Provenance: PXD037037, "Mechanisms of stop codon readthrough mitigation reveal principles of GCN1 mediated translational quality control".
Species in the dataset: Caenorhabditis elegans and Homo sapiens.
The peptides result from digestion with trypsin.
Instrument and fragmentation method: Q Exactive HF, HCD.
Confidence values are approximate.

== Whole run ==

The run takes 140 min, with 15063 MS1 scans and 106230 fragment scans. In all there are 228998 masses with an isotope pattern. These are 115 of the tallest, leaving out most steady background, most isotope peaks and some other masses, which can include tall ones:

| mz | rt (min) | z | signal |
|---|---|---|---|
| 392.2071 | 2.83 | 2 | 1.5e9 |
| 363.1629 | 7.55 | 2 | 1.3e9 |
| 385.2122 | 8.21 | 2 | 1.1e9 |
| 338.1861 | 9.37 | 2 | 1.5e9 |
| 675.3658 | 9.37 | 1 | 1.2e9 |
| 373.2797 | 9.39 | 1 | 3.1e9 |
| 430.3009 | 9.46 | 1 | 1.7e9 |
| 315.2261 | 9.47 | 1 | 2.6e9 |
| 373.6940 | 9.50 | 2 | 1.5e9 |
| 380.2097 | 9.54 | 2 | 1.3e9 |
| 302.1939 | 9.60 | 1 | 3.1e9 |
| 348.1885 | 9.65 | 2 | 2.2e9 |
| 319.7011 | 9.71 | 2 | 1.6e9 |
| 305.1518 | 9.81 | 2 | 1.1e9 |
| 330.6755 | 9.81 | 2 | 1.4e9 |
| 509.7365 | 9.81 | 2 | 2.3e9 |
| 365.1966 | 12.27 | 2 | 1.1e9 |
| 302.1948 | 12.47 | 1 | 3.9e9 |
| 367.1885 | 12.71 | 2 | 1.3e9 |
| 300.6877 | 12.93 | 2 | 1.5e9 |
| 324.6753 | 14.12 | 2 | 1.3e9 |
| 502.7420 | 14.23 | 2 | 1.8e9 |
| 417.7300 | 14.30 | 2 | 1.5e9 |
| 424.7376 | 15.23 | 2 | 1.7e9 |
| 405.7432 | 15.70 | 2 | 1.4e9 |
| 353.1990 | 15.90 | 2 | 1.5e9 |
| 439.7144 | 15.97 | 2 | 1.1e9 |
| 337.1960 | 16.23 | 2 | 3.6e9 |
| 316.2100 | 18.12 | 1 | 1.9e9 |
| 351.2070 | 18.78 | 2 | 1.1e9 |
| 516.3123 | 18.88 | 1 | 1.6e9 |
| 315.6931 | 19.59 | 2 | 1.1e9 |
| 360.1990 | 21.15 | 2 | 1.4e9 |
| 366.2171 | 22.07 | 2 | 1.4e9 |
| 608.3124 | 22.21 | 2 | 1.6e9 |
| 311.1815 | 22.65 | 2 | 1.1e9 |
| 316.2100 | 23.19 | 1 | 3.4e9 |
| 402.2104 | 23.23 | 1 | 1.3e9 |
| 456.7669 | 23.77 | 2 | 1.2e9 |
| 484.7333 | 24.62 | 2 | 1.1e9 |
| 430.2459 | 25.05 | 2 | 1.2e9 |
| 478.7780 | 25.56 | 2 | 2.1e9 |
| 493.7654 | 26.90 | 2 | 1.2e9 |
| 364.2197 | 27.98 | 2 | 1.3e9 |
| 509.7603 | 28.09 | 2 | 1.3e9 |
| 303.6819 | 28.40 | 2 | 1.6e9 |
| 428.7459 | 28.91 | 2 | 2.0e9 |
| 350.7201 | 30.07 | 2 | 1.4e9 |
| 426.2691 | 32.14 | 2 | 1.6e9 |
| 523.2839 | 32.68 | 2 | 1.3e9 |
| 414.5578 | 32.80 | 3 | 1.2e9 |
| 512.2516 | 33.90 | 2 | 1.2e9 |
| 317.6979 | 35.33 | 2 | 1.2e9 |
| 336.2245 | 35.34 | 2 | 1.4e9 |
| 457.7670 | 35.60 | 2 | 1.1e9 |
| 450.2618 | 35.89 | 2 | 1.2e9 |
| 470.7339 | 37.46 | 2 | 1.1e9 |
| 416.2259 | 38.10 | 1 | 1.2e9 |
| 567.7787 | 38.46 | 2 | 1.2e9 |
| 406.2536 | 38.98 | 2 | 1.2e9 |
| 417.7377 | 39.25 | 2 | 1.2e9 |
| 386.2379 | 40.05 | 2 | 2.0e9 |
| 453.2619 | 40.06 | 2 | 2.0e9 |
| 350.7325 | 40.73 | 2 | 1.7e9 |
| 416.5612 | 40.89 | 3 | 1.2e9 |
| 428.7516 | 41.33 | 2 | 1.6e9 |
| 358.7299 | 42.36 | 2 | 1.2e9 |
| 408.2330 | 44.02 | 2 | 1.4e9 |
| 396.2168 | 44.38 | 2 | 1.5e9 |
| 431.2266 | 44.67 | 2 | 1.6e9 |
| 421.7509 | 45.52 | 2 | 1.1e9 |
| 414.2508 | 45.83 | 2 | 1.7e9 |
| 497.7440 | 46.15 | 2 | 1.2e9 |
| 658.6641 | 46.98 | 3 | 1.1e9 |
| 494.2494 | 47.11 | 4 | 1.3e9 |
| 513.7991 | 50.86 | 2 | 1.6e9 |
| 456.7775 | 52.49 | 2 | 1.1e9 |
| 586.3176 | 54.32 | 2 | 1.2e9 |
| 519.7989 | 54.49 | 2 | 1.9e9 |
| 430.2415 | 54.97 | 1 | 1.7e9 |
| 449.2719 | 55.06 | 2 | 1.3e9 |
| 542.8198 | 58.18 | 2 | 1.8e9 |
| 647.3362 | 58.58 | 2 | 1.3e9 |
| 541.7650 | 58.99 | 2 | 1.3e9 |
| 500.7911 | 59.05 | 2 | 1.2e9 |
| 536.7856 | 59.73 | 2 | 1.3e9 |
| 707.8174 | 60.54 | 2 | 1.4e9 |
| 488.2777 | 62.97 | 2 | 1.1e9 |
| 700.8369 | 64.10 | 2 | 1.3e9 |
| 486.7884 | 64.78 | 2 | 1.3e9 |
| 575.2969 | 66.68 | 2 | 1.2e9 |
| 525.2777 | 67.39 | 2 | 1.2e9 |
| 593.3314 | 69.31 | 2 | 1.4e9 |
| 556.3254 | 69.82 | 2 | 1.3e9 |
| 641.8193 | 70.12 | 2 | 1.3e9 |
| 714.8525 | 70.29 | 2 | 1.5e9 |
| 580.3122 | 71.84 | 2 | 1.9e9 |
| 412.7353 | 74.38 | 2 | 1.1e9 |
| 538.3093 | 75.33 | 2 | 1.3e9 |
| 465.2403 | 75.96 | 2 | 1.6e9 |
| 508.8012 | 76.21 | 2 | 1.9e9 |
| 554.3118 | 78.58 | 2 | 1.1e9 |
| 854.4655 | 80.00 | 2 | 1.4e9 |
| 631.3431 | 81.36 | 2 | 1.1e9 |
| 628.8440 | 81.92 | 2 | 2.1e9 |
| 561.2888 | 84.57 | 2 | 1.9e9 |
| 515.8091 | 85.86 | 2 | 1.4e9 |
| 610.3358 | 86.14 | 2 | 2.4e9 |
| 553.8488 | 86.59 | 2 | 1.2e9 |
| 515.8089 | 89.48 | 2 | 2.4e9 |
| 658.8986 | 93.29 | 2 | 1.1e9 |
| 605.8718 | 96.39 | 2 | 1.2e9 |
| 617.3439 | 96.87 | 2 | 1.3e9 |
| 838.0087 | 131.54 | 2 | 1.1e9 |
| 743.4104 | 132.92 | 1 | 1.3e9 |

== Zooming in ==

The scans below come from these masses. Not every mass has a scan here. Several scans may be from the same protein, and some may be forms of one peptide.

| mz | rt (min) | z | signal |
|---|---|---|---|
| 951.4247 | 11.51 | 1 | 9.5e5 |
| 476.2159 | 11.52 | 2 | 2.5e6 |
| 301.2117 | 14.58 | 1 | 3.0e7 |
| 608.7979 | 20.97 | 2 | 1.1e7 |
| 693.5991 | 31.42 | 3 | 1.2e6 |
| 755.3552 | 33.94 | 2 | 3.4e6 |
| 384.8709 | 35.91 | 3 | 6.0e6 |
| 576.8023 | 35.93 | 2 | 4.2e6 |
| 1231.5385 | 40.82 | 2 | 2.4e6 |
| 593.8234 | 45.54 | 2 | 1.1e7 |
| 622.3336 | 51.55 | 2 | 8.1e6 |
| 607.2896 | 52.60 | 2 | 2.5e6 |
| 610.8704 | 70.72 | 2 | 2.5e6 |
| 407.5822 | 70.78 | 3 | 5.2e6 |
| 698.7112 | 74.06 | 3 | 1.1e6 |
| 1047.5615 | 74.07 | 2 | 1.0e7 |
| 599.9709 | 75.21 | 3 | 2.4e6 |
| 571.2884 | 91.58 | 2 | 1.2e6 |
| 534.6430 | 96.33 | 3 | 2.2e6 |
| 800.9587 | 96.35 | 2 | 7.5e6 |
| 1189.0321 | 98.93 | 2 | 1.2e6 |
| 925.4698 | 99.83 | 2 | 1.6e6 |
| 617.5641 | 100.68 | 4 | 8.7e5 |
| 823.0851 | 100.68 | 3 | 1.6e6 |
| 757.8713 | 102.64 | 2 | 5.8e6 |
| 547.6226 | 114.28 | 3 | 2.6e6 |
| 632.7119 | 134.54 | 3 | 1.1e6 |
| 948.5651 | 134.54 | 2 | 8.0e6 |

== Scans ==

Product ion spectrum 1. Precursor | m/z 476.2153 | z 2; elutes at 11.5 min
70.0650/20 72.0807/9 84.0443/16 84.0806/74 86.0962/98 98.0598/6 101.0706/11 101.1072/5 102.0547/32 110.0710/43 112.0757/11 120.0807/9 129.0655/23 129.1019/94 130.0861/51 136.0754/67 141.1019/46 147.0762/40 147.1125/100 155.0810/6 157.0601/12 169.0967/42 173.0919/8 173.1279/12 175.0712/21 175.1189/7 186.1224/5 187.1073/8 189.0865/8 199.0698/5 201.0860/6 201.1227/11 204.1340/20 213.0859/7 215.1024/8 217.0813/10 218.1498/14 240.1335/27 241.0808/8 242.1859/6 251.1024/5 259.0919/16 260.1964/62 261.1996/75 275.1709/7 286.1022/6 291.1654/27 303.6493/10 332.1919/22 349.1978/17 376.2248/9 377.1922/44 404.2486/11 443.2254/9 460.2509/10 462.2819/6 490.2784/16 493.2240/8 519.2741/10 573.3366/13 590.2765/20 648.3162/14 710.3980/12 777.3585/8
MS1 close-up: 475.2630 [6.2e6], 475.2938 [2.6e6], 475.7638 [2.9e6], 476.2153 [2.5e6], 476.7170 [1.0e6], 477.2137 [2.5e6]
Fragment ions:
- 147.11: y_1
- 204.13: y_2
- 291.17: y_3
- 404.25: y_4
- 519.27: y_5
- 648.32: y_6
- 777.36: y_7
- 175.07: b_2
- 129.10: y_1-H2O
- 130.09: y_1-NH3
- 186.12: y_2-H2O
- 187.11: y_2-NH3
- 157.06: b_2-H2O
- 286.10: b_3-H2O
- 147.08: a_2
- 84.04: Imm-E-H2O
- 84.08: Imm-K-NH3
- 86.10: Imm-L/I
- 101.11: Imm-K
- 102.05: Imm-E
Best candidate: SSEEDLSGK
Confidence in the match: secure, 99%
Source protein: NK-tumor recognition protein (NKTR, P30414, Homo sapiens)

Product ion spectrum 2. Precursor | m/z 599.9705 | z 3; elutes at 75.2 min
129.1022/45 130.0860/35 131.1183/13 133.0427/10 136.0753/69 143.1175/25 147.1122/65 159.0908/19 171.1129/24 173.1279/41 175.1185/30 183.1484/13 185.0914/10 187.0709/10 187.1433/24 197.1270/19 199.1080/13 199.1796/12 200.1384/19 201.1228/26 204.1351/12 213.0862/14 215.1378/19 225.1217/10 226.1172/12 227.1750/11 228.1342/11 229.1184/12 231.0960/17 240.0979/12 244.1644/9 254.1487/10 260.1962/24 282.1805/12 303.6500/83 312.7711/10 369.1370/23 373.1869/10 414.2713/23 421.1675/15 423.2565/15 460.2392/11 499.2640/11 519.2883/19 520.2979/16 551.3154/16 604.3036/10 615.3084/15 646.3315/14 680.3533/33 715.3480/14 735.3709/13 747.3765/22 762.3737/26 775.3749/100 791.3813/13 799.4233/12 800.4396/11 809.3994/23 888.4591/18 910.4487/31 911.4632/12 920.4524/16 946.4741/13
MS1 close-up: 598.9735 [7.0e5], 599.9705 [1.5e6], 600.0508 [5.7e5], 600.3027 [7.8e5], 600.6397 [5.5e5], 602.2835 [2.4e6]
Fragment ions:
- 147.11: y_1
- 260.20: y_2
- 423.26: y_3
- 551.32: y_4
- 680.35: y_5
- 809.40: y_6
- 910.45: y_7
- 228.13: b_2
- 499.26: b_4
- 646.33: b_5
- 775.37: b_6
- 888.46: b_7
- 129.10: y_1-H2O
- 130.09: y_1-NH3
- 791.38: y_6-H2O
- 200.14: a_2
- 747.38: a_6
- 421.17: internal-EQY
- 136.08: Imm-Y
Best candidate: NLRDFELTEEQYIK
Confidence in the match: secure, 99%
Source protein: Progesterone-induced-blocking factor 1 (PIBF1, Q8WXW3, Homo sapiens)

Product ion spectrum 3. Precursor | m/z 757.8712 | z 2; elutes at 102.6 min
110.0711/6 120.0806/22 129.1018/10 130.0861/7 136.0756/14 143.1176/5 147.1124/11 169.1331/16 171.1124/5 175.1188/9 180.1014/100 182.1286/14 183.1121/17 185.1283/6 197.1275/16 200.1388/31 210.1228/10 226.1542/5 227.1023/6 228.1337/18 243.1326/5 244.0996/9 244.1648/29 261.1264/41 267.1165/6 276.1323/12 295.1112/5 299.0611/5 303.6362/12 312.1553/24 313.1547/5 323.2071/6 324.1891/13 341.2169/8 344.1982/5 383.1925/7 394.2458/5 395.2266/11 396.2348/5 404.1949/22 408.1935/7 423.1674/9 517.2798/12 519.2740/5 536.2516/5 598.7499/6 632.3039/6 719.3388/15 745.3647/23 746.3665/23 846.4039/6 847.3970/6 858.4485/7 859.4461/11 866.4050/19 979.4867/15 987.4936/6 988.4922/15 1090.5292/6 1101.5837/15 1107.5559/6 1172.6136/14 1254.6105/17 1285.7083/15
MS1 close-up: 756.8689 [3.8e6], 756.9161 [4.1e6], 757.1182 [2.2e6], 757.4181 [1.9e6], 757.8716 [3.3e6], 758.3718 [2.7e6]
Fragment ions:
- 147.11: y_1
- 244.16: y_2
- 404.19: y_3
- 517.28: y_4
- 632.30: y_5
- 719.34: y_6
- 866.41: y_7
- 979.49: y_8
- 1107.56: y_9
- 1254.61: y_10
- 261.13: b_2
- 408.19: b_3
- 536.25: b_4
- 129.10: y_1-H2O
- 130.09: y_1-NH3
- 226.15: y_2-H2O
- 1090.53: y_9-NH3
- 197.13: b_2-CH4SO
- 344.20: b_3-CH4SO
- 423.17: internal-M(+15.99)FQ
- 120.08: Imm-F
Best candidate: IM(+15.99)FQLFSDIC(+57.02)PK
Confidence in the match: secure, 99%
Source protein: NK-tumor recognition protein (NKTR, P30414, Homo sapiens)
Likely interfering peptide: QVLALELPEALC(+57.02)R (2+, m/z 756.41): y_1 175.12, b_2 228.13, b_3 341.22, y_6 745.36, y_7 858.45, y_8 987.49

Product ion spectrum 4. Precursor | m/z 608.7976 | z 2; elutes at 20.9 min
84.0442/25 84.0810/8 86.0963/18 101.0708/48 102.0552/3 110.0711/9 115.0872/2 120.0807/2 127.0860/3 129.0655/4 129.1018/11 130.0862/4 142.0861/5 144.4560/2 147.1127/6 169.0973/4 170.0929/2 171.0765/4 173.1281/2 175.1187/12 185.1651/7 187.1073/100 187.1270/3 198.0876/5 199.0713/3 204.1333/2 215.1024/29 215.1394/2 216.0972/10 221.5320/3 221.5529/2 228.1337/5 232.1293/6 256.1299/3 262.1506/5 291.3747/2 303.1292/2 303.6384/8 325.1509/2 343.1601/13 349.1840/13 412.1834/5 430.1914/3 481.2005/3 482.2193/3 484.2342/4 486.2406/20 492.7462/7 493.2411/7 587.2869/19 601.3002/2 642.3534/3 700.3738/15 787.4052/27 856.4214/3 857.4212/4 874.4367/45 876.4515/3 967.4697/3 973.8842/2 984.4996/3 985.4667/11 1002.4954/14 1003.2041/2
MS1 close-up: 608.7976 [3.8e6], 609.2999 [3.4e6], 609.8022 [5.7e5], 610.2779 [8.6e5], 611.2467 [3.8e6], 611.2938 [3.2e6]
Fragment ions:
- 175.12: y_1
- 262.15: y_2
- 349.18: y_3
- 486.24: y_4
- 587.29: y_5
- 700.37: y_6
- 787.41: y_7
- 874.44: y_8
- 1002.50: y_9
- 215.10: b_2
- 343.16: b_3
- 430.19: b_4
- 856.42: y_8-H2O
- 985.47: y_9-NH3
- 492.75: y_9-H2O++
- 493.24: y_9-NH3++
- 325.15: b_3-H2O
- 412.18: b_4-H2O
- 187.11: a_2
- 198.09: internal-QS-H2O
- 215.14: internal-LT
- 216.10: internal-QS
- 228.13: internal-VQ
- 303.13: internal-QSS
- 84.04: Imm-Q-NH3
- 86.10: Imm-L/I
- 101.07: Imm-Q
- 110.07: Imm-H
Best candidate: DVQSSLTHSSR
Confidence in the match: secure, 99%
Source protein: NK-tumor recognition protein (NKTR, P30414, Homo sapiens)

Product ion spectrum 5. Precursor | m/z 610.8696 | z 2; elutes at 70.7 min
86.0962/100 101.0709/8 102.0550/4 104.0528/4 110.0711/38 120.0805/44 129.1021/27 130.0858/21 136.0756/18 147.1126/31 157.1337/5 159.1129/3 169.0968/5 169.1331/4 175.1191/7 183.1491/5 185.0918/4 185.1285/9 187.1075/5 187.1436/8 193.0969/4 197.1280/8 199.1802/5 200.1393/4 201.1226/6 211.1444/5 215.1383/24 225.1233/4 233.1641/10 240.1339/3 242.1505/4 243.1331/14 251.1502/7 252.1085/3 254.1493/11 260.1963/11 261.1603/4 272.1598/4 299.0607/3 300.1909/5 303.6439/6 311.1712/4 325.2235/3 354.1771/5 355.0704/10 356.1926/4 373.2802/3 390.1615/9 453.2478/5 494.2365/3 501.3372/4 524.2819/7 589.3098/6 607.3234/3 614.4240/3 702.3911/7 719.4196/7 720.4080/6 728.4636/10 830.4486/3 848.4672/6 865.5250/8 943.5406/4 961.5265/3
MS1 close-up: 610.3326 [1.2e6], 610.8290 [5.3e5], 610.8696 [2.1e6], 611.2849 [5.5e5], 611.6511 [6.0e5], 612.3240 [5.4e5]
Fragment ions:
- 147.11: y_1
- 260.20: y_2
- 373.28: y_3
- 501.34: y_4
- 614.42: y_5
- 728.46: y_6
- 865.53: y_7
- 243.13: b_2
- 607.32: b_5
- 720.41: b_6
- 848.47: b_7
- 129.10: y_1-H2O
- 130.09: y_1-NH3
- 225.12: b_2-H2O
- 589.31: b_5-H2O
- 702.39: b_6-H2O
- 830.45: b_7-H2O
- 943.54: b_8-H2O
- 102.06: a_1
- 215.14: a_2
- 242.15: internal-IQ
- 251.15: internal-LH
- 252.11: internal-HN
- 356.19: internal-NIQ
- 86.10: Imm-L/I
- 101.07: Imm-Q
- 110.07: Imm-H
Best candidate: ELLHNIQLLK
Confidence in the match: secure, 99%
Source protein: Progesterone-induced-blocking factor 1 (PIBF1, Q8WXW3, Homo sapiens)

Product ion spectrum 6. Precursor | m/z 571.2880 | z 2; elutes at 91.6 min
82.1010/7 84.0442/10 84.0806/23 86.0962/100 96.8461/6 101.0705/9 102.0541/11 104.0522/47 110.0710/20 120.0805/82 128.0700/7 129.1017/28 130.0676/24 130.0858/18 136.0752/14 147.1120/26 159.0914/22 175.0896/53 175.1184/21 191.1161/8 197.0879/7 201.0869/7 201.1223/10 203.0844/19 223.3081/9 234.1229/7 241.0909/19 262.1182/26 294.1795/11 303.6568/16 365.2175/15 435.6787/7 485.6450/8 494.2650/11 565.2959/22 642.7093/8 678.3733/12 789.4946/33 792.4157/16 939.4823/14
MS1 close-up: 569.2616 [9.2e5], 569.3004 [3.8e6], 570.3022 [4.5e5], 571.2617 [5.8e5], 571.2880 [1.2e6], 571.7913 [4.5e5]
Fragment ions:
- 147.11: y_1
- 294.18: y_2
- 365.22: y_3
- 494.27: y_4
- 565.30: y_5
- 678.37: y_6
- 792.42: y_7
- 939.48: y_8
- 203.08: b_2
- 129.10: y_1-H2O
- 130.09: y_1-NH3
- 175.09: a_2
- 201.09: internal-AE
- 234.12: internal-FN-CO
- 262.12: internal-FN
- 84.04: Imm-E-H2O
- 84.08: Imm-K-NH3
- 86.10: Imm-L/I
- 102.05: Imm-E
- 104.05: Imm-M
- 120.08: Imm-F
Best candidate: MAFNIAEAFK
Confidence in the match: secure, 99%
Source protein: E3 ubiquitin-protein ligase TRIM13 (TRIM13, O60858, Homo sapiens)

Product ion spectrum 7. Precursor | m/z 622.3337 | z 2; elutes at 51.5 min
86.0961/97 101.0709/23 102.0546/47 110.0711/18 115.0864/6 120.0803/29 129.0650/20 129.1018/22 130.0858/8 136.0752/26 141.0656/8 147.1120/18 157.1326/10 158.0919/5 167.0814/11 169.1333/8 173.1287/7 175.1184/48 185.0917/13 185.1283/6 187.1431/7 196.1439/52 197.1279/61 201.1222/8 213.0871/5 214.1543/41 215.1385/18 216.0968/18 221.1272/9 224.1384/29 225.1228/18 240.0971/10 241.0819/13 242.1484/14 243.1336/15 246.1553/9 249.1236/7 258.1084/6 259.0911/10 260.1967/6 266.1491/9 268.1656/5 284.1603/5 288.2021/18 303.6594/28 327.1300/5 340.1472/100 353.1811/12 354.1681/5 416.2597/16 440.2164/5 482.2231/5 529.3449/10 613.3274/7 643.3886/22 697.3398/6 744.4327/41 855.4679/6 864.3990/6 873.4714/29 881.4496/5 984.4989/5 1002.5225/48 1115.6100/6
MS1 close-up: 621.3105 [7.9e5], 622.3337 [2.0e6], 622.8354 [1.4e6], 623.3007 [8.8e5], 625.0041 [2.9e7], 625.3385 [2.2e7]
Fragment ions:
- 175.12: y_1
- 288.20: y_2
- 416.26: y_3
- 529.34: y_4
- 643.39: y_5
- 744.43: y_6
- 873.47: y_7
- 1002.52: y_8
- 1115.61: y_9
- 242.15: b_2
- 158.09: y_1-NH3
- 855.47: y_7-H2O
- 984.50: y_8-H2O
- 224.14: b_2-H2O
- 225.12: b_2-NH3
- 353.18: b_3-H2O
- 354.17: b_3-NH3
- 482.22: b_4-H2O
- 101.07: a_1
- 214.15: a_2
- 613.33: parent-H2O++
- 215.14: internal-LE-CO
- 216.10: internal-TN
- 241.08: internal-EE-H2O
- 243.13: internal-LE
- 259.09: internal-EE
- 86.10: Imm-L/I
- 102.05: Imm-E
Best candidate: QLEETNLQLR
Confidence in the match: secure, 99%
Source protein: Progesterone-induced-blocking factor 1 (PIBF1, Q8WXW3, Homo sapiens)

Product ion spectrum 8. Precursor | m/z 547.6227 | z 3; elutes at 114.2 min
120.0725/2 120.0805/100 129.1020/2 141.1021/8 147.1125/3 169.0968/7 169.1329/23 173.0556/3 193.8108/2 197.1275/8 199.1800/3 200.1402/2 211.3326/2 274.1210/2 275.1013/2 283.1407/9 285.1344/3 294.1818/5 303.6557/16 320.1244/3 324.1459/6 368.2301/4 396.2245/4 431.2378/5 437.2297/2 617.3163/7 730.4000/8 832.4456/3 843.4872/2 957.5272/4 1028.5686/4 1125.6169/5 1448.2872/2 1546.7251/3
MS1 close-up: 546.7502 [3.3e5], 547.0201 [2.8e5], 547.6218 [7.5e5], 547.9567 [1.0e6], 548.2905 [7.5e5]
Fragment ions:
- 147.11: y_1
- 294.18: y_2
- 431.24: y_3
- 617.32: y_4
- 730.40: y_5
- 843.49: y_6
- 957.53: y_7
- 1028.57: y_8
- 1125.62: y_9
- 173.06: b_2
- 320.12: b_3
- 129.10: y_1-H2O
- 141.10: internal-PA-CO
- 169.10: internal-PA
- 169.13: internal-PV-CO
- 197.13: internal-PV
- 283.14: internal-PAN
- 285.13: internal-HF
- 324.15: internal-WH
- 396.22: internal-PANI
- 437.23: internal-IWH
- 120.08: Imm-F
Best candidate: DGFPVPANIIWHFK
Confidence in the match: secure, 99%
Source protein: Polypeptide N-acetylgalactosaminyltransferase 4 (GALNT4, Q8N4A0, Homo sapiens)

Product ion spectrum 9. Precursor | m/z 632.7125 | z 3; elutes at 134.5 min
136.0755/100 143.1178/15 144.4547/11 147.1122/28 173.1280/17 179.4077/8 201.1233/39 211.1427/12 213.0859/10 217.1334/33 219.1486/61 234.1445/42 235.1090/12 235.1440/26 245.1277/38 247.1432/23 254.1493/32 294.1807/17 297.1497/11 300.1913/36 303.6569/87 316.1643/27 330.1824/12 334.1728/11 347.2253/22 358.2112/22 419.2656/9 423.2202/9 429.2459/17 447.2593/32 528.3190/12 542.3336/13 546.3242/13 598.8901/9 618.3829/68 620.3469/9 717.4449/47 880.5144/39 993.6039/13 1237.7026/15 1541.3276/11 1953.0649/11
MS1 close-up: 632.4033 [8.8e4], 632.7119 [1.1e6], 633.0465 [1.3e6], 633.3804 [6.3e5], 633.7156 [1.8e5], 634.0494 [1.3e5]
Fragment ions:
- 147.11: y_1
- 234.14: y_2
- 347.23: y_3
- 618.38: y_6
- 717.44: y_7
- 880.51: y_8
- 993.60: y_9
- 1237.70: y_11
- 247.14: b_2
- 334.17: b_3
- 447.26: b_4
- 546.32: b_5
- 316.16: b_3-H2O
- 429.25: b_4-H2O
- 528.32: b_5-H2O
- 219.15: a_2
- 419.27: a_4
- 173.13: internal-SI-CO
- 201.12: internal-SI
- 211.14: internal-IP
- 217.13: internal-PF-CO
- 235.11: internal-FS
- 245.13: internal-PF
- 300.19: internal-SIV
- 358.21: internal-IPF
- 136.08: Imm-Y
Best candidate: VFSIVIPFLYVGTLISK
Confidence in the match: secure, 99%
Source protein: Essential MCU regulator, mitochondrial (SMDT1, Q9H4I9, Homo sapiens)

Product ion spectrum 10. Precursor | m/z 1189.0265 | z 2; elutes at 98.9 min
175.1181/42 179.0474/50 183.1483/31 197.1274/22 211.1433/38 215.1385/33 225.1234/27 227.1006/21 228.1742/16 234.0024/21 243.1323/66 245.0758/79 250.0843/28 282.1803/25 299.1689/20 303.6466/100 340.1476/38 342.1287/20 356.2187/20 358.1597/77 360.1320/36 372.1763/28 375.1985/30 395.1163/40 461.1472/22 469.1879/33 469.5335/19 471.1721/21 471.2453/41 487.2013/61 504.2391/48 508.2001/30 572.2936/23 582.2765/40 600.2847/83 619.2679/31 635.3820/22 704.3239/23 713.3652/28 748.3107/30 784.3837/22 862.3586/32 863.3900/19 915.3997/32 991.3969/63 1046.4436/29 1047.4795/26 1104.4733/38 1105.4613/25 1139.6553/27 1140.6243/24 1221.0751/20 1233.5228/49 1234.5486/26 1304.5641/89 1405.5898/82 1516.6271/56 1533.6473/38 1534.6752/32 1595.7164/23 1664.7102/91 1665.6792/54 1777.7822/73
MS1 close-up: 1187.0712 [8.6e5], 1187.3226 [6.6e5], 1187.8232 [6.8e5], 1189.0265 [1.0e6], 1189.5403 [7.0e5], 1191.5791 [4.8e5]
Fragment ions:
- 175.12: y_1
- 375.20: y_3
- 504.24: y_4
- 619.27: y_5
- 748.31: y_6
- 862.36: y_7
- 991.40: y_8
- 1104.47: y_9
- 1233.52: y_10
- 1304.56: y_11
- 1405.59: y_12
- 1533.65: y_13
- 1664.71: y_14
- 1777.78: y_15
- 243.13: b_2
- 358.16: b_3
- 487.20: b_4
- 600.28: b_5
- 713.37: b_6
- 1516.63: y_13-NH3
- 225.12: b_2-H2O
- 340.15: b_3-H2O
- 469.19: b_4-H2O
- 582.28: b_5-H2O
- 215.14: a_2
- 572.29: a_5
- 245.08: internal-DE
- 356.22: internal-EII
- 372.18: internal-EIE
- 471.25: internal-LDEI
Best candidate: ELDEIIMQTAEIENEDEAER
Confidence in the match: probable, 90%
Source protein: Progesterone-induced-blocking factor 1 (PIBF1, Q8WXW3, Homo sapiens)

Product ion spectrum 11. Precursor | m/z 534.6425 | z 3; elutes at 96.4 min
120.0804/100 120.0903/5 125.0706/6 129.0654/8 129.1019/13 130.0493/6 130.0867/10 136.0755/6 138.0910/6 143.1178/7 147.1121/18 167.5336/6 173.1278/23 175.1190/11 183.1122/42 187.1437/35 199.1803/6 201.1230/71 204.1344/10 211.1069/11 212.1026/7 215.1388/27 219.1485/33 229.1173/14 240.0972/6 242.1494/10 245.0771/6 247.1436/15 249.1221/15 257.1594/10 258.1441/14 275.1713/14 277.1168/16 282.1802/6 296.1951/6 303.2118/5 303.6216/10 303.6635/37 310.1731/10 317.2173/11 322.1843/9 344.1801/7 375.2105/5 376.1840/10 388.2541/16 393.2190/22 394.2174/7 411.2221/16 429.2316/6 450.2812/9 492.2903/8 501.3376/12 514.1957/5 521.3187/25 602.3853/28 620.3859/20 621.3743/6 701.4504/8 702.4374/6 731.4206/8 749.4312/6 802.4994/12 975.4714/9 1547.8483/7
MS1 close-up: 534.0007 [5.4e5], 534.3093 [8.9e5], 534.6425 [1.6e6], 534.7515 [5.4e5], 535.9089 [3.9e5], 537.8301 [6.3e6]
Fragment ions:
- 147.11: y_1
- 275.17: y_2
- 138.09: y_2++
- 388.25: y_3
- 501.34: y_4
- 602.39: y_5
- 701.45: y_6
- 802.50: y_7
- 229.12: b_2
- 429.23: b_4
- 129.10: y_1-H2O
- 130.09: y_1-NH3
- 257.16: y_2-H2O
- 258.14: y_2-NH3
- 211.11: b_2-H2O
- 310.17: b_3-H2O
- 411.22: b_4-H2O
- 201.12: a_2
- 344.18: internal-TLE
Best candidate: EVVTLEQTVTLLQK selected as M+1
Confidence in the match: secure, 99%
Source protein: Progesterone-induced-blocking factor 1 (PIBF1, Q8WXW3, Homo sapiens)

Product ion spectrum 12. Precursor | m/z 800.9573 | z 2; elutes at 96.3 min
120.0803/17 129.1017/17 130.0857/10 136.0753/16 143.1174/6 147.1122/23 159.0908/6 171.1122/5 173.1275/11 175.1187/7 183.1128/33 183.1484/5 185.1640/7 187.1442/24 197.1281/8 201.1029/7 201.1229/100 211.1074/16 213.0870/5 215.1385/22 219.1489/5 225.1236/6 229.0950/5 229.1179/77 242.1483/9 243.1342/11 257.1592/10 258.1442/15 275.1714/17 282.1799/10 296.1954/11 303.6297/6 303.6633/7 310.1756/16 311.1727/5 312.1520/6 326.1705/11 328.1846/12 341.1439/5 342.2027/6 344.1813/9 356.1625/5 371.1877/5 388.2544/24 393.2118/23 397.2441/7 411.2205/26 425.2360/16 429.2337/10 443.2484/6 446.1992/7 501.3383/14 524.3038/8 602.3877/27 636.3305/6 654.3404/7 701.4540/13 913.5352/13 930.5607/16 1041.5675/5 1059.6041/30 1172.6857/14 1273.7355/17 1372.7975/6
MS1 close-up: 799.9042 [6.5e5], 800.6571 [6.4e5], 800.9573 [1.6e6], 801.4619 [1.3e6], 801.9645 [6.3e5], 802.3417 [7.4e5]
Fragment ions:
- 147.11: y_1
- 275.17: y_2
- 388.25: y_3
- 501.34: y_4
- 602.39: y_5
- 701.45: y_6
- 930.56: y_8
- 1059.60: y_9
- 1172.69: y_10
- 1273.74: y_11
- 1372.80: y_12
- 229.12: b_2
- 328.18: b_3
- 429.23: b_4
- 129.10: y_1-H2O
- 130.09: y_1-NH3
- 257.16: y_2-H2O
- 258.14: y_2-NH3
- 913.54: y_8-NH3
- 211.11: b_2-H2O
- 310.18: b_3-H2O
- 411.22: b_4-H2O
- 524.30: b_5-H2O
- 201.12: a_2
- 187.14: internal-TL-CO
- 197.13: internal-TL-H2O
- 215.14: internal-TL
- 225.12: internal-LE-H2O
- 242.15: internal-LQ
- 243.13: internal-LE
- 326.17: internal-TLE-H2O
- 344.18: internal-TLE
- 443.25: internal-VTLE
Best candidate: EVVTLEQTVTLLQK
Confidence in the match: secure, 99%
Source protein: Progesterone-induced-blocking factor 1 (PIBF1, Q8WXW3, Homo sapiens)

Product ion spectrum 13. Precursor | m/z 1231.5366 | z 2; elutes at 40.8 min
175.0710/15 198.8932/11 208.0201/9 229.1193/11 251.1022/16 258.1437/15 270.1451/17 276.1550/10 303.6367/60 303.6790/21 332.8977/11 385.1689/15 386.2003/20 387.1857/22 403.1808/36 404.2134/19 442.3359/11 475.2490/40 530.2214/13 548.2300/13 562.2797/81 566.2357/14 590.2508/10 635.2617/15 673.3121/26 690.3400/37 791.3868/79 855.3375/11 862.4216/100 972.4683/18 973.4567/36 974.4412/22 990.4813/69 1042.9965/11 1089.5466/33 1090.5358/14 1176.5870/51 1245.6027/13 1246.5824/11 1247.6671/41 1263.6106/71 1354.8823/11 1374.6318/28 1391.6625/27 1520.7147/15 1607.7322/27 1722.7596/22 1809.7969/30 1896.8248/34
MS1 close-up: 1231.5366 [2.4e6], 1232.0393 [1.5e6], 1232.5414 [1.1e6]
Fragment ions:
- 276.16: y_2
- 404.21: y_3
- 475.25: y_4
- 562.28: y_5
- 690.34: y_6
- 791.39: y_7
- 862.42: y_8
- 990.48: y_9
- 1089.55: y_10
- 1176.59: y_11
- 1263.61: y_12
- 1391.66: y_13
- 1520.71: y_14
- 1607.73: y_15
- 1722.76: y_16
- 1809.80: y_17
- 1896.82: y_18
- 175.07: b_2
- 403.18: b_4
- 566.24: b_5
- 855.34: b_8
- 258.14: y_2-H2O
- 386.20: y_3-H2O
- 387.19: y_3-NH3
- 673.31: y_6-NH3
- 972.47: y_9-H2O
- 973.46: y_9-NH3
- 1245.60: y_12-H2O
- 1246.58: y_12-NH3
- 1374.63: y_13-NH3
- 270.15: b_3-H2O
- 385.17: b_4-H2O
- 548.23: b_5-H2O
- 635.26: b_6-H2O
- 229.12: internal-LD
- 251.10: internal-YS
Best candidate: SSLDYSSDSEQSSVQATQSAQEK
Confidence in the match: secure, 99%
Source protein: NK-tumor recognition protein (NKTR, P30414, Homo sapiens)

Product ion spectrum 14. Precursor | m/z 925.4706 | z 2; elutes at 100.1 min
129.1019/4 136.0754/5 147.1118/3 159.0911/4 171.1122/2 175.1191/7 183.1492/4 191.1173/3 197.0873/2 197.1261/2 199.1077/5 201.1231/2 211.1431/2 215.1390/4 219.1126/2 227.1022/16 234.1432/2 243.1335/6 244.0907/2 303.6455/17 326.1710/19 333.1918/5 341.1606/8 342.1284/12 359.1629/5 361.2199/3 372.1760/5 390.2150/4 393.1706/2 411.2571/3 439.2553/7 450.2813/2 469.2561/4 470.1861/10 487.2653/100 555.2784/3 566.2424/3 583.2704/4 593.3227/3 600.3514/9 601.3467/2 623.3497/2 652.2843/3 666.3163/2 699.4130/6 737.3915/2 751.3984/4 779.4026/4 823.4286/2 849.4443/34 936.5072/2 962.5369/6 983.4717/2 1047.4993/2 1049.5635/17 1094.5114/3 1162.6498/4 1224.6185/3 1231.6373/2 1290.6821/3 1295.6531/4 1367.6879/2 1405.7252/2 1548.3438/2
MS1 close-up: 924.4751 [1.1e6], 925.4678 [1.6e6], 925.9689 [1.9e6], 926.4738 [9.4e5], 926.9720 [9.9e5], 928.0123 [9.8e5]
Fragment ions:
- 175.12: y_1
- 361.22: y_3
- 623.35: y_5
- 849.44: y_7
- 962.54: y_8
- 1049.56: y_9
- 1162.65: y_10
- 1405.73: y_12
- 219.11: b_2
- 983.47: b_9-H2O
- 191.12: a_2
- 342.13: internal-PED
- 411.26: internal-LSIP
- 470.19: internal-PEDQ
- 583.27: internal-PEDQL
- 136.08: Imm-Y
Best candidate: AFPEDQLSIPEYVSVR
Confidence in the match: secure, 99%
Source protein: Progesterone-induced-blocking factor 1 (PIBF1, Q8WXW3, Homo sapiens)

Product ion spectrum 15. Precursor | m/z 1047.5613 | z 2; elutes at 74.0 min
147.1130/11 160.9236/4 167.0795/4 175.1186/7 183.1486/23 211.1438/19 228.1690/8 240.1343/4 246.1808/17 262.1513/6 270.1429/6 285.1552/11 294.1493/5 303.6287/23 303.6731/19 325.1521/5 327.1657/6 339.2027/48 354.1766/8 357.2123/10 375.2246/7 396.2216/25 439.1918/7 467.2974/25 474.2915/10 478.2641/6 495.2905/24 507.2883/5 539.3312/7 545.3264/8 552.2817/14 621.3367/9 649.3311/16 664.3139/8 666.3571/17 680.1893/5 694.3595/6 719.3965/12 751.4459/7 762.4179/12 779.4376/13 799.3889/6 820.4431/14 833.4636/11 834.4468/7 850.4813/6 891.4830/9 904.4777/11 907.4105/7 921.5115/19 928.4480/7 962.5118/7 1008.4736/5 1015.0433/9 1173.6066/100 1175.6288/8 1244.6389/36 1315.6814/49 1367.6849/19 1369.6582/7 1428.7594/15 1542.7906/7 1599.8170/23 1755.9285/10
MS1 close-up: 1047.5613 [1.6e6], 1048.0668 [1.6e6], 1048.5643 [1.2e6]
Fragment ions:
- 147.11: y_1
- 246.18: y_2
- 375.22: y_3
- 474.29: y_4
- 545.33: y_5
- 719.40: y_7
- 820.44: y_8
- 891.48: y_9
- 962.51: y_10
- 1173.61: y_12
- 1244.64: y_13
- 1315.68: y_14
- 1428.76: y_15
- 1542.79: y_16
- 1599.82: y_17
- 1755.93: y_19
- 211.14: b_2
- 339.20: b_3
- 396.22: b_4
- 495.29: b_5
- 666.36: b_7
- 779.44: b_8
- 850.48: b_9
- 921.51: b_10
- 228.17: y_2-H2O
- 357.21: y_3-H2O
- 478.26: b_5-NH3
- 649.33: b_7-NH3
- 762.42: b_8-NH3
- 833.46: b_9-NH3
- 904.48: b_10-NH3
- 183.15: a_2
- 467.30: a_5
- 751.45: a_8
- 240.13: internal-AAP
- 285.16: internal-QGV
- 354.18: internal-AAPN
Best candidate: PLQGVGNLAAPNAATSSAVEVK
Confidence in the match: secure, 99%
Source protein: NK-tumor recognition protein (NKTR, P30414, Homo sapiens)

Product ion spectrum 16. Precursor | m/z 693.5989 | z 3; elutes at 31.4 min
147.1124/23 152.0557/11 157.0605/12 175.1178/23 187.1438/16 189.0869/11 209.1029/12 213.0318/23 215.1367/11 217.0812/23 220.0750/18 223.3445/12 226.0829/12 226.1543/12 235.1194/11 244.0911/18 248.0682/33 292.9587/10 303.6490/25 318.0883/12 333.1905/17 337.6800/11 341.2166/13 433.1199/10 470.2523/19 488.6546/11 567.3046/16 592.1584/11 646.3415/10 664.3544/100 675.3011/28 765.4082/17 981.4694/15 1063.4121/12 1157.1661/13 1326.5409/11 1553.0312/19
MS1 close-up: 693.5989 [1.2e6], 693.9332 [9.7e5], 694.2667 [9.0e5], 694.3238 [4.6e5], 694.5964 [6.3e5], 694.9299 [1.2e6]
Fragment ions:
- 147.11: y_1
- 333.19: y_2
- 470.25: y_3
- 567.30: y_4
- 664.35: y_5
- 765.41: y_6
- 981.47: y_8
- 248.07: b_2
- 220.08: a_2
- 433.12: internal-SDDD
Best candidate: SC(+57.02)SESDDDDSSETPPHWK
Confidence in the match: probable, 90%
Source protein: NK-tumor recognition protein (NKTR, P30414, Homo sapiens)

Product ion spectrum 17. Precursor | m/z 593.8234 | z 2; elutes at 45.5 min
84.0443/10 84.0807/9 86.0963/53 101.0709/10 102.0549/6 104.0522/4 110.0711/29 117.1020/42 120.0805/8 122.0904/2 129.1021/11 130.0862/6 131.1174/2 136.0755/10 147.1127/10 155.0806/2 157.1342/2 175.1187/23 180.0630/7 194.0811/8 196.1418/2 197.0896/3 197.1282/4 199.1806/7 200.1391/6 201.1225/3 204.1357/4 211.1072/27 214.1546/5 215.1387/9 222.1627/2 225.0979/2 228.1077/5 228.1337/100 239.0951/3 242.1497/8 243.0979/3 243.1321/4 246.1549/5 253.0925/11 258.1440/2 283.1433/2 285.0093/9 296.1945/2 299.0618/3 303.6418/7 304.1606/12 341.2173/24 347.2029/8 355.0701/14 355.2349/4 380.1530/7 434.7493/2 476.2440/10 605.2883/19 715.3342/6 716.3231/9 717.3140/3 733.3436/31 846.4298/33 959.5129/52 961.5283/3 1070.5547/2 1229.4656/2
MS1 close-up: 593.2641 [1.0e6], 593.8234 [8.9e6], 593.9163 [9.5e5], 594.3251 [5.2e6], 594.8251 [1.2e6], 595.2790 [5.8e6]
Fragment ions:
- 175.12: y_1
- 246.15: y_2
- 347.20: y_3
- 476.24: y_4
- 605.29: y_5
- 733.34: y_6
- 846.43: y_7
- 959.51: y_8
- 228.13: b_2
- 341.22: b_3
- 715.33: y_6-H2O
- 716.32: y_6-NH3
- 1070.55: y_9-NH3
- 211.11: b_2-NH3
- 200.14: a_2
- 214.15: internal-QL-CO
- 242.15: internal-QL
- 355.23: internal-QLL
- 84.04: Imm-E-H2O
- 86.10: Imm-L/I
- 101.07: Imm-Q
- 102.05: Imm-E
Best candidate: VQLLQEETAR
Confidence in the match: secure, 99%
Source protein: Progesterone-induced-blocking factor 1 (PIBF1, Q8WXW3, Homo sapiens)

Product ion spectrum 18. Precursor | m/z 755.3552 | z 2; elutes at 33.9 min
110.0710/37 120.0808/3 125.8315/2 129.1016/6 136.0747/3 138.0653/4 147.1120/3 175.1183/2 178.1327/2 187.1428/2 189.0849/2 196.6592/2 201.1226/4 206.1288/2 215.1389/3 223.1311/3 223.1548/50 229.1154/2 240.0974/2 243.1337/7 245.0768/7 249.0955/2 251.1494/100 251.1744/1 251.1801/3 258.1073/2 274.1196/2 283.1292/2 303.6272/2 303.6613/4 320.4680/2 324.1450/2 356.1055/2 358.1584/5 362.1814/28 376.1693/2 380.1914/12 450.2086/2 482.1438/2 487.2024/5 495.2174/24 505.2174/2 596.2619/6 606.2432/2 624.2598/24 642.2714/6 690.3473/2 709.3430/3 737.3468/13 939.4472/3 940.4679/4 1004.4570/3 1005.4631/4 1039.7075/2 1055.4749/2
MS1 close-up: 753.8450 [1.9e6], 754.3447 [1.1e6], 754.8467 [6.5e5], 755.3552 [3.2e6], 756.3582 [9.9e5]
Fragment ions: none made
Best candidate: not identified

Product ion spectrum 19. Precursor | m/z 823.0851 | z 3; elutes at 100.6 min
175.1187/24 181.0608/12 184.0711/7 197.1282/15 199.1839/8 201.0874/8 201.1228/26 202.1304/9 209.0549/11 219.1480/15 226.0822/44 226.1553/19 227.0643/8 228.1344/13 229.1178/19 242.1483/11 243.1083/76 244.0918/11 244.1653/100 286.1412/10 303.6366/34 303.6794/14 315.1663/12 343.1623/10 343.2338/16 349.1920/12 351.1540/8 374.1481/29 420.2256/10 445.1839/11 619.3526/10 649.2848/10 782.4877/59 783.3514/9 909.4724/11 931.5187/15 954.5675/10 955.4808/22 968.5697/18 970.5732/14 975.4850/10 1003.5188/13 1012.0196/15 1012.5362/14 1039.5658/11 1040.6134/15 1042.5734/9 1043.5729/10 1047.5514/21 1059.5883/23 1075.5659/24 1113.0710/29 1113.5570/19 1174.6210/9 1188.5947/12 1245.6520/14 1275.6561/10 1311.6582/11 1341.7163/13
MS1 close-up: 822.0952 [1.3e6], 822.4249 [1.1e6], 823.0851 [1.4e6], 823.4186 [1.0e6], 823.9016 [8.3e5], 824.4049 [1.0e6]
Fragment ions:
- 349.19: y_3
- 420.23: y_4
- 955.48: y_16++
- 1012.02: y_17++
- 1047.55: y_18++
- 1113.07: y_19++
- 243.11: b_2
- 374.15: b_3
- 445.18: b_4
- 1003.52: y_17-NH3++
- 226.08: b_2-NH3
Best candidate: NQMALDLEQLLNHREELAAMK
Confidence in the match: probable, 90%
Source protein: Progesterone-induced-blocking factor 1 (PIBF1, Q8WXW3, Homo sapiens)

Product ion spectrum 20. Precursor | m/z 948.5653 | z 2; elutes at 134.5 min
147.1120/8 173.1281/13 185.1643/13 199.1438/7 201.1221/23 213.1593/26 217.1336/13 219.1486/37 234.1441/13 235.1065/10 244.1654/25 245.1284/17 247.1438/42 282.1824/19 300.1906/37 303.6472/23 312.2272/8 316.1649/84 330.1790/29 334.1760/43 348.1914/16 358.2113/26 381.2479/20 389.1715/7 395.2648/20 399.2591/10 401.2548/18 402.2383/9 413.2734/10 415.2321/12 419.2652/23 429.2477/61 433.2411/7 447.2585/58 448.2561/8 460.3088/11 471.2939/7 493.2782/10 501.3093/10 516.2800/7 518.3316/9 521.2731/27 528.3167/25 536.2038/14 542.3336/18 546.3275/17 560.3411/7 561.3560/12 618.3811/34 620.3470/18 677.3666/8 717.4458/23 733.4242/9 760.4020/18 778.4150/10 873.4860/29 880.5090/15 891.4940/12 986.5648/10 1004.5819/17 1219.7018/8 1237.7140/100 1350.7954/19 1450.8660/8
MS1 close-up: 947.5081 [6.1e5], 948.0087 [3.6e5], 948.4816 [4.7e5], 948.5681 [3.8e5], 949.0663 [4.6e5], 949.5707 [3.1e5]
Same neutral mass as scan 9, at another charge and at about the same time. The peaks in common include scan 9's b_4, b_5, y_1, y_2, y_6, y_7, y_8 and y_11.
Fragment ions:
- 147.11: y_1
- 234.14: y_2
- 460.31: y_4
- 561.36: y_5
- 618.38: y_6
- 717.45: y_7
- 880.51: y_8
- 1237.71: y_11
- 1350.80: y_12
- 247.14: b_2
- 334.18: b_3
- 447.26: b_4
- 546.33: b_5
- 1219.70: y_11-H2O
- 316.16: b_3-H2O
- 429.25: b_4-H2O
- 528.32: b_5-H2O
- 219.15: a_2
- 419.27: a_4
- 518.33: a_5
- 173.13: internal-SI-CO
- 185.16: internal-IV-CO
- 201.12: internal-SI
- 213.16: internal-IV
- 217.13: internal-PF-CO
- 235.11: internal-FS
- 245.13: internal-PF
- 282.18: internal-SIV-H2O
- 300.19: internal-SIV
- 330.18: internal-FSI-H2O
- 348.19: internal-FSI
- 358.21: internal-IPF
- 413.27: internal-SIVI
- 433.24: internal-LYVG
- 471.29: internal-IPFL
- 521.27: internal-PFLY
- 677.37: internal-PFLYVG
Best candidate: VFSIVIPFLYVGTLISK
Confidence in the match: secure, 99%
Source protein: Essential MCU regulator, mitochondrial (SMDT1, Q9H4I9, Homo sapiens)

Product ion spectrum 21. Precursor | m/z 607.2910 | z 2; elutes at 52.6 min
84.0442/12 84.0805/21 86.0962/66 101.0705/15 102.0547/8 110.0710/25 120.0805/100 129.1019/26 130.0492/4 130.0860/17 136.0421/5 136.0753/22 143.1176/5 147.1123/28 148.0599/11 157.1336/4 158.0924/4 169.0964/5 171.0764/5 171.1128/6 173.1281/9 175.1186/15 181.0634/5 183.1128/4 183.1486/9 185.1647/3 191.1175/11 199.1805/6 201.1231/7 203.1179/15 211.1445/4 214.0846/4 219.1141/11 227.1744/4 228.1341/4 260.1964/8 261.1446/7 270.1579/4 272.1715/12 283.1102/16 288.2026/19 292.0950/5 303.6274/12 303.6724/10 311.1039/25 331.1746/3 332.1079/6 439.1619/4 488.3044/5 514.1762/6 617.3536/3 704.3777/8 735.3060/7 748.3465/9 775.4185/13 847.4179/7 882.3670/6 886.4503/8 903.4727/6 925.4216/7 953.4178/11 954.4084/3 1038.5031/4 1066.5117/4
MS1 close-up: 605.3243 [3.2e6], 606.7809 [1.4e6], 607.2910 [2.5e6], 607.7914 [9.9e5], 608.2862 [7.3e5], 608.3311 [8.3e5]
Fragment ions:
- 147.11: y_1
- 260.20: y_2
- 488.30: y_4
- 617.35: y_5
- 704.38: y_6
- 775.42: y_7
- 903.47: y_8
- 1066.51: y_9
- 311.10: b_2
- 439.16: b_3
- 129.10: y_1-H2O
- 130.09: y_1-NH3
- 886.45: y_8-NH3
- 283.11: a_2
- 199.18: internal-LL-CO
- 227.17: internal-LL
- 292.10: internal-M(+31.99)Q
- 332.11: internal-SED
- 84.04: Imm-E-H2O
- 84.08: Imm-K-NH3
- 86.10: Imm-L/I
- 101.07: Imm-Q
- 102.05: Imm-E
- 120.08: Imm-F
Best candidate: FM(+31.99)QASEDLLK
Confidence in the match: probable, 90%
Source protein: Isoform 3 of Nucleoside diphosphate kinase B (NME2, P22392-2, Homo sapiens) (or a close relative)

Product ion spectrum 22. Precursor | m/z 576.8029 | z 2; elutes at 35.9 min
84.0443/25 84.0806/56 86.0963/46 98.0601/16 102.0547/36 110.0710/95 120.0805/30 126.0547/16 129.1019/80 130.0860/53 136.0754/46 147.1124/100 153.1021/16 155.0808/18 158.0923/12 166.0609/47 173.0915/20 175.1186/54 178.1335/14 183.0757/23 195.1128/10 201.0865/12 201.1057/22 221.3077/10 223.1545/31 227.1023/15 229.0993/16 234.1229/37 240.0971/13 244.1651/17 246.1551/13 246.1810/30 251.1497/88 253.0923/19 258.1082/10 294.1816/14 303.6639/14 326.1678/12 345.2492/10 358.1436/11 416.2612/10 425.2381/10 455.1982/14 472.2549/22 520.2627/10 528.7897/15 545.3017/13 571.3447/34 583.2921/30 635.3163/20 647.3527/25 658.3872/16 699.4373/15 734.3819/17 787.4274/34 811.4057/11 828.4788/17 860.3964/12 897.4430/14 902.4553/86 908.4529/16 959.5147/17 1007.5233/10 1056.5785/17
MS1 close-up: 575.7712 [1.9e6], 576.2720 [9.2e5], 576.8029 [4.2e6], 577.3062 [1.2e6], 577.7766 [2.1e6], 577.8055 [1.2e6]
Fragment ions:
- 175.12: y_1
- 416.26: y_3
- 545.30: y_4
- 658.39: y_5
- 787.43: y_6
- 902.46: y_7
- 520.26: y_8++
- 251.15: b_2
- 158.09: y_1-NH3
- 223.15: a_2
- 84.04: Imm-E-H2O
- 86.10: Imm-L/I
- 102.05: Imm-E
- 110.07: Imm-H
Best candidate: LHDELEQIR
Confidence in the match: secure, 99%
Source protein: Progesterone-induced-blocking factor 1 (PIBF1, Q8WXW3, Homo sapiens)

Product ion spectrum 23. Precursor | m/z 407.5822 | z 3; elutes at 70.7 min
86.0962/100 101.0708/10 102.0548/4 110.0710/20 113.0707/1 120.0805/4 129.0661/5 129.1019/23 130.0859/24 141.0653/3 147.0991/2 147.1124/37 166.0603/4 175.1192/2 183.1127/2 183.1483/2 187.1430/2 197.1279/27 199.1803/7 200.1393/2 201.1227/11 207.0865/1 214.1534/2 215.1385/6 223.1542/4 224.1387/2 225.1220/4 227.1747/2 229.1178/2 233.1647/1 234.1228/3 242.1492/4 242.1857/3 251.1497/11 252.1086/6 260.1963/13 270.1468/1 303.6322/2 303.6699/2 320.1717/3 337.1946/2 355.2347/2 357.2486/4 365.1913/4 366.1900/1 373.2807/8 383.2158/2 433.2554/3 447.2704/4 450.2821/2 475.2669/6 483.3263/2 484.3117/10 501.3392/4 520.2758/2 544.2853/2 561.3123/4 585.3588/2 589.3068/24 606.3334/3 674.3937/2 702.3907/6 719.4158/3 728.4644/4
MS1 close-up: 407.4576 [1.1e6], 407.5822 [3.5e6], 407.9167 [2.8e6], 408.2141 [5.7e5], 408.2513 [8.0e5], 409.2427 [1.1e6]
Same neutral mass as scan 5, in a different charge state and at about the same time. Recurring here: scan 5's y_1, y_2, y_3, y_4 and y_6.
Fragment ions:
- 147.11: y_1
- 260.20: y_2
- 373.28: y_3
- 187.14: y_3++
- 501.34: y_4
- 728.46: y_6
- 129.10: y_1-H2O
- 130.09: y_1-NH3
- 242.19: y_2-H2O
- 483.33: y_4-H2O
- 484.31: y_4-NH3
- 225.12: b_2-H2O
- 475.27: b_4-H2O
- 589.31: b_5-H2O
- 702.39: b_6-H2O
- 102.05: a_1
- 215.14: a_2
- 199.18: internal-LL-CO
- 214.15: internal-IQ-CO
- 223.15: internal-LH-CO
- 227.17: internal-LL
- 242.15: internal-IQ
- 251.15: internal-LH
- 252.11: internal-HN
- 355.23: internal-IQL
- 365.19: internal-LHN
- 86.10: Imm-L/I
- 101.07: Imm-Q
- 110.07: Imm-H
Best candidate: ELLHNIQLLK
Confidence in the match: secure, 99%
Source protein: Progesterone-induced-blocking factor 1 (PIBF1, Q8WXW3, Homo sapiens)

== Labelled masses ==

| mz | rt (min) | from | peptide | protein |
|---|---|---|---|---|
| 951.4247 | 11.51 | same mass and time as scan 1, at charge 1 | SSEEDLSGK | NKTR |
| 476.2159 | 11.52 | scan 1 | SSEEDLSGK | NKTR |
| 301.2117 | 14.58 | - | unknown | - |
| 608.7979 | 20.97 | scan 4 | DVQSSLTHSSR | NKTR |
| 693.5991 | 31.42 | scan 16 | SC(+57.02)SESDDDDSSETPPHWK | NKTR |
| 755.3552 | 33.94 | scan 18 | unknown | - |
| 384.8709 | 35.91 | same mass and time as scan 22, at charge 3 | LHDELEQIR | PIBF1 |
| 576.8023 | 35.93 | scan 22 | LHDELEQIR | PIBF1 |
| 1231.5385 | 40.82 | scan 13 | SSLDYSSDSEQSSVQATQSAQEK | NKTR |
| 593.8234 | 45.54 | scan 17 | VQLLQEETAR | PIBF1 |
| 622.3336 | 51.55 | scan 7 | QLEETNLQLR | PIBF1 |
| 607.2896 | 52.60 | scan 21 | FM(+31.99)QASEDLLK | NME2 (or a close relative) |
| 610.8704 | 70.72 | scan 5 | ELLHNIQLLK | PIBF1 |
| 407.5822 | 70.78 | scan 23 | ELLHNIQLLK | PIBF1 |
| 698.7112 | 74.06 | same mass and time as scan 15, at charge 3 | PLQGVGNLAAPNAATSSAVEVK | NKTR |
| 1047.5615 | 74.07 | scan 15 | PLQGVGNLAAPNAATSSAVEVK | NKTR |
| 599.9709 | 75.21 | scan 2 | NLRDFELTEEQYIK | PIBF1 |
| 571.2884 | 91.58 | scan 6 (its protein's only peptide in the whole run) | MAFNIAEAFK | TRIM13 (rests on one peptide) |
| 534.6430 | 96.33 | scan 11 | EVVTLEQTVTLLQK selected as M+1 | PIBF1 |
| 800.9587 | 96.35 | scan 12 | EVVTLEQTVTLLQK | PIBF1 |
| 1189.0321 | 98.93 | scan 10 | ELDEIIMQTAEIENEDEAER | PIBF1 |
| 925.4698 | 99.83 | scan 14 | AFPEDQLSIPEYVSVR | PIBF1 |
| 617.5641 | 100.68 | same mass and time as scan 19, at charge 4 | NQMALDLEQLLNHREELAAMK | PIBF1 |
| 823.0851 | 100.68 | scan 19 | NQMALDLEQLLNHREELAAMK | PIBF1 |
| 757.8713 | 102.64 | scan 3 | IM(+15.99)FQLFSDIC(+57.02)PK | NKTR |
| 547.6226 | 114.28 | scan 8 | DGFPVPANIIWHFK | GALNT4 |
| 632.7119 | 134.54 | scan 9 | VFSIVIPFLYVGTLISK | SMDT1 |
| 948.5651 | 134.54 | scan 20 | VFSIVIPFLYVGTLISK | SMDT1 |

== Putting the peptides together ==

- Scans 1, 3, 4, 13, 15 and 16: 6 peptides of NK-tumor recognition protein (NKTR, P30414, Homo sapiens). These scans cover residues 23-34, 349-366, 506-516, 803-825, 1061-1069 and 1228-1249 of its 1462 residues.
- Scans 2, 5, 7, 10, 11, 12, 14, 17, 19, 22 and 23: 9 peptides of Progesterone-induced-blocking factor 1 (PIBF1, Q8WXW3, Homo sapiens). These scans cover residues 55-64, 137-146, 155-168, 171-186, 305-318, 377-385, 470-479, 536-555 and 669-689 of its 757 residues.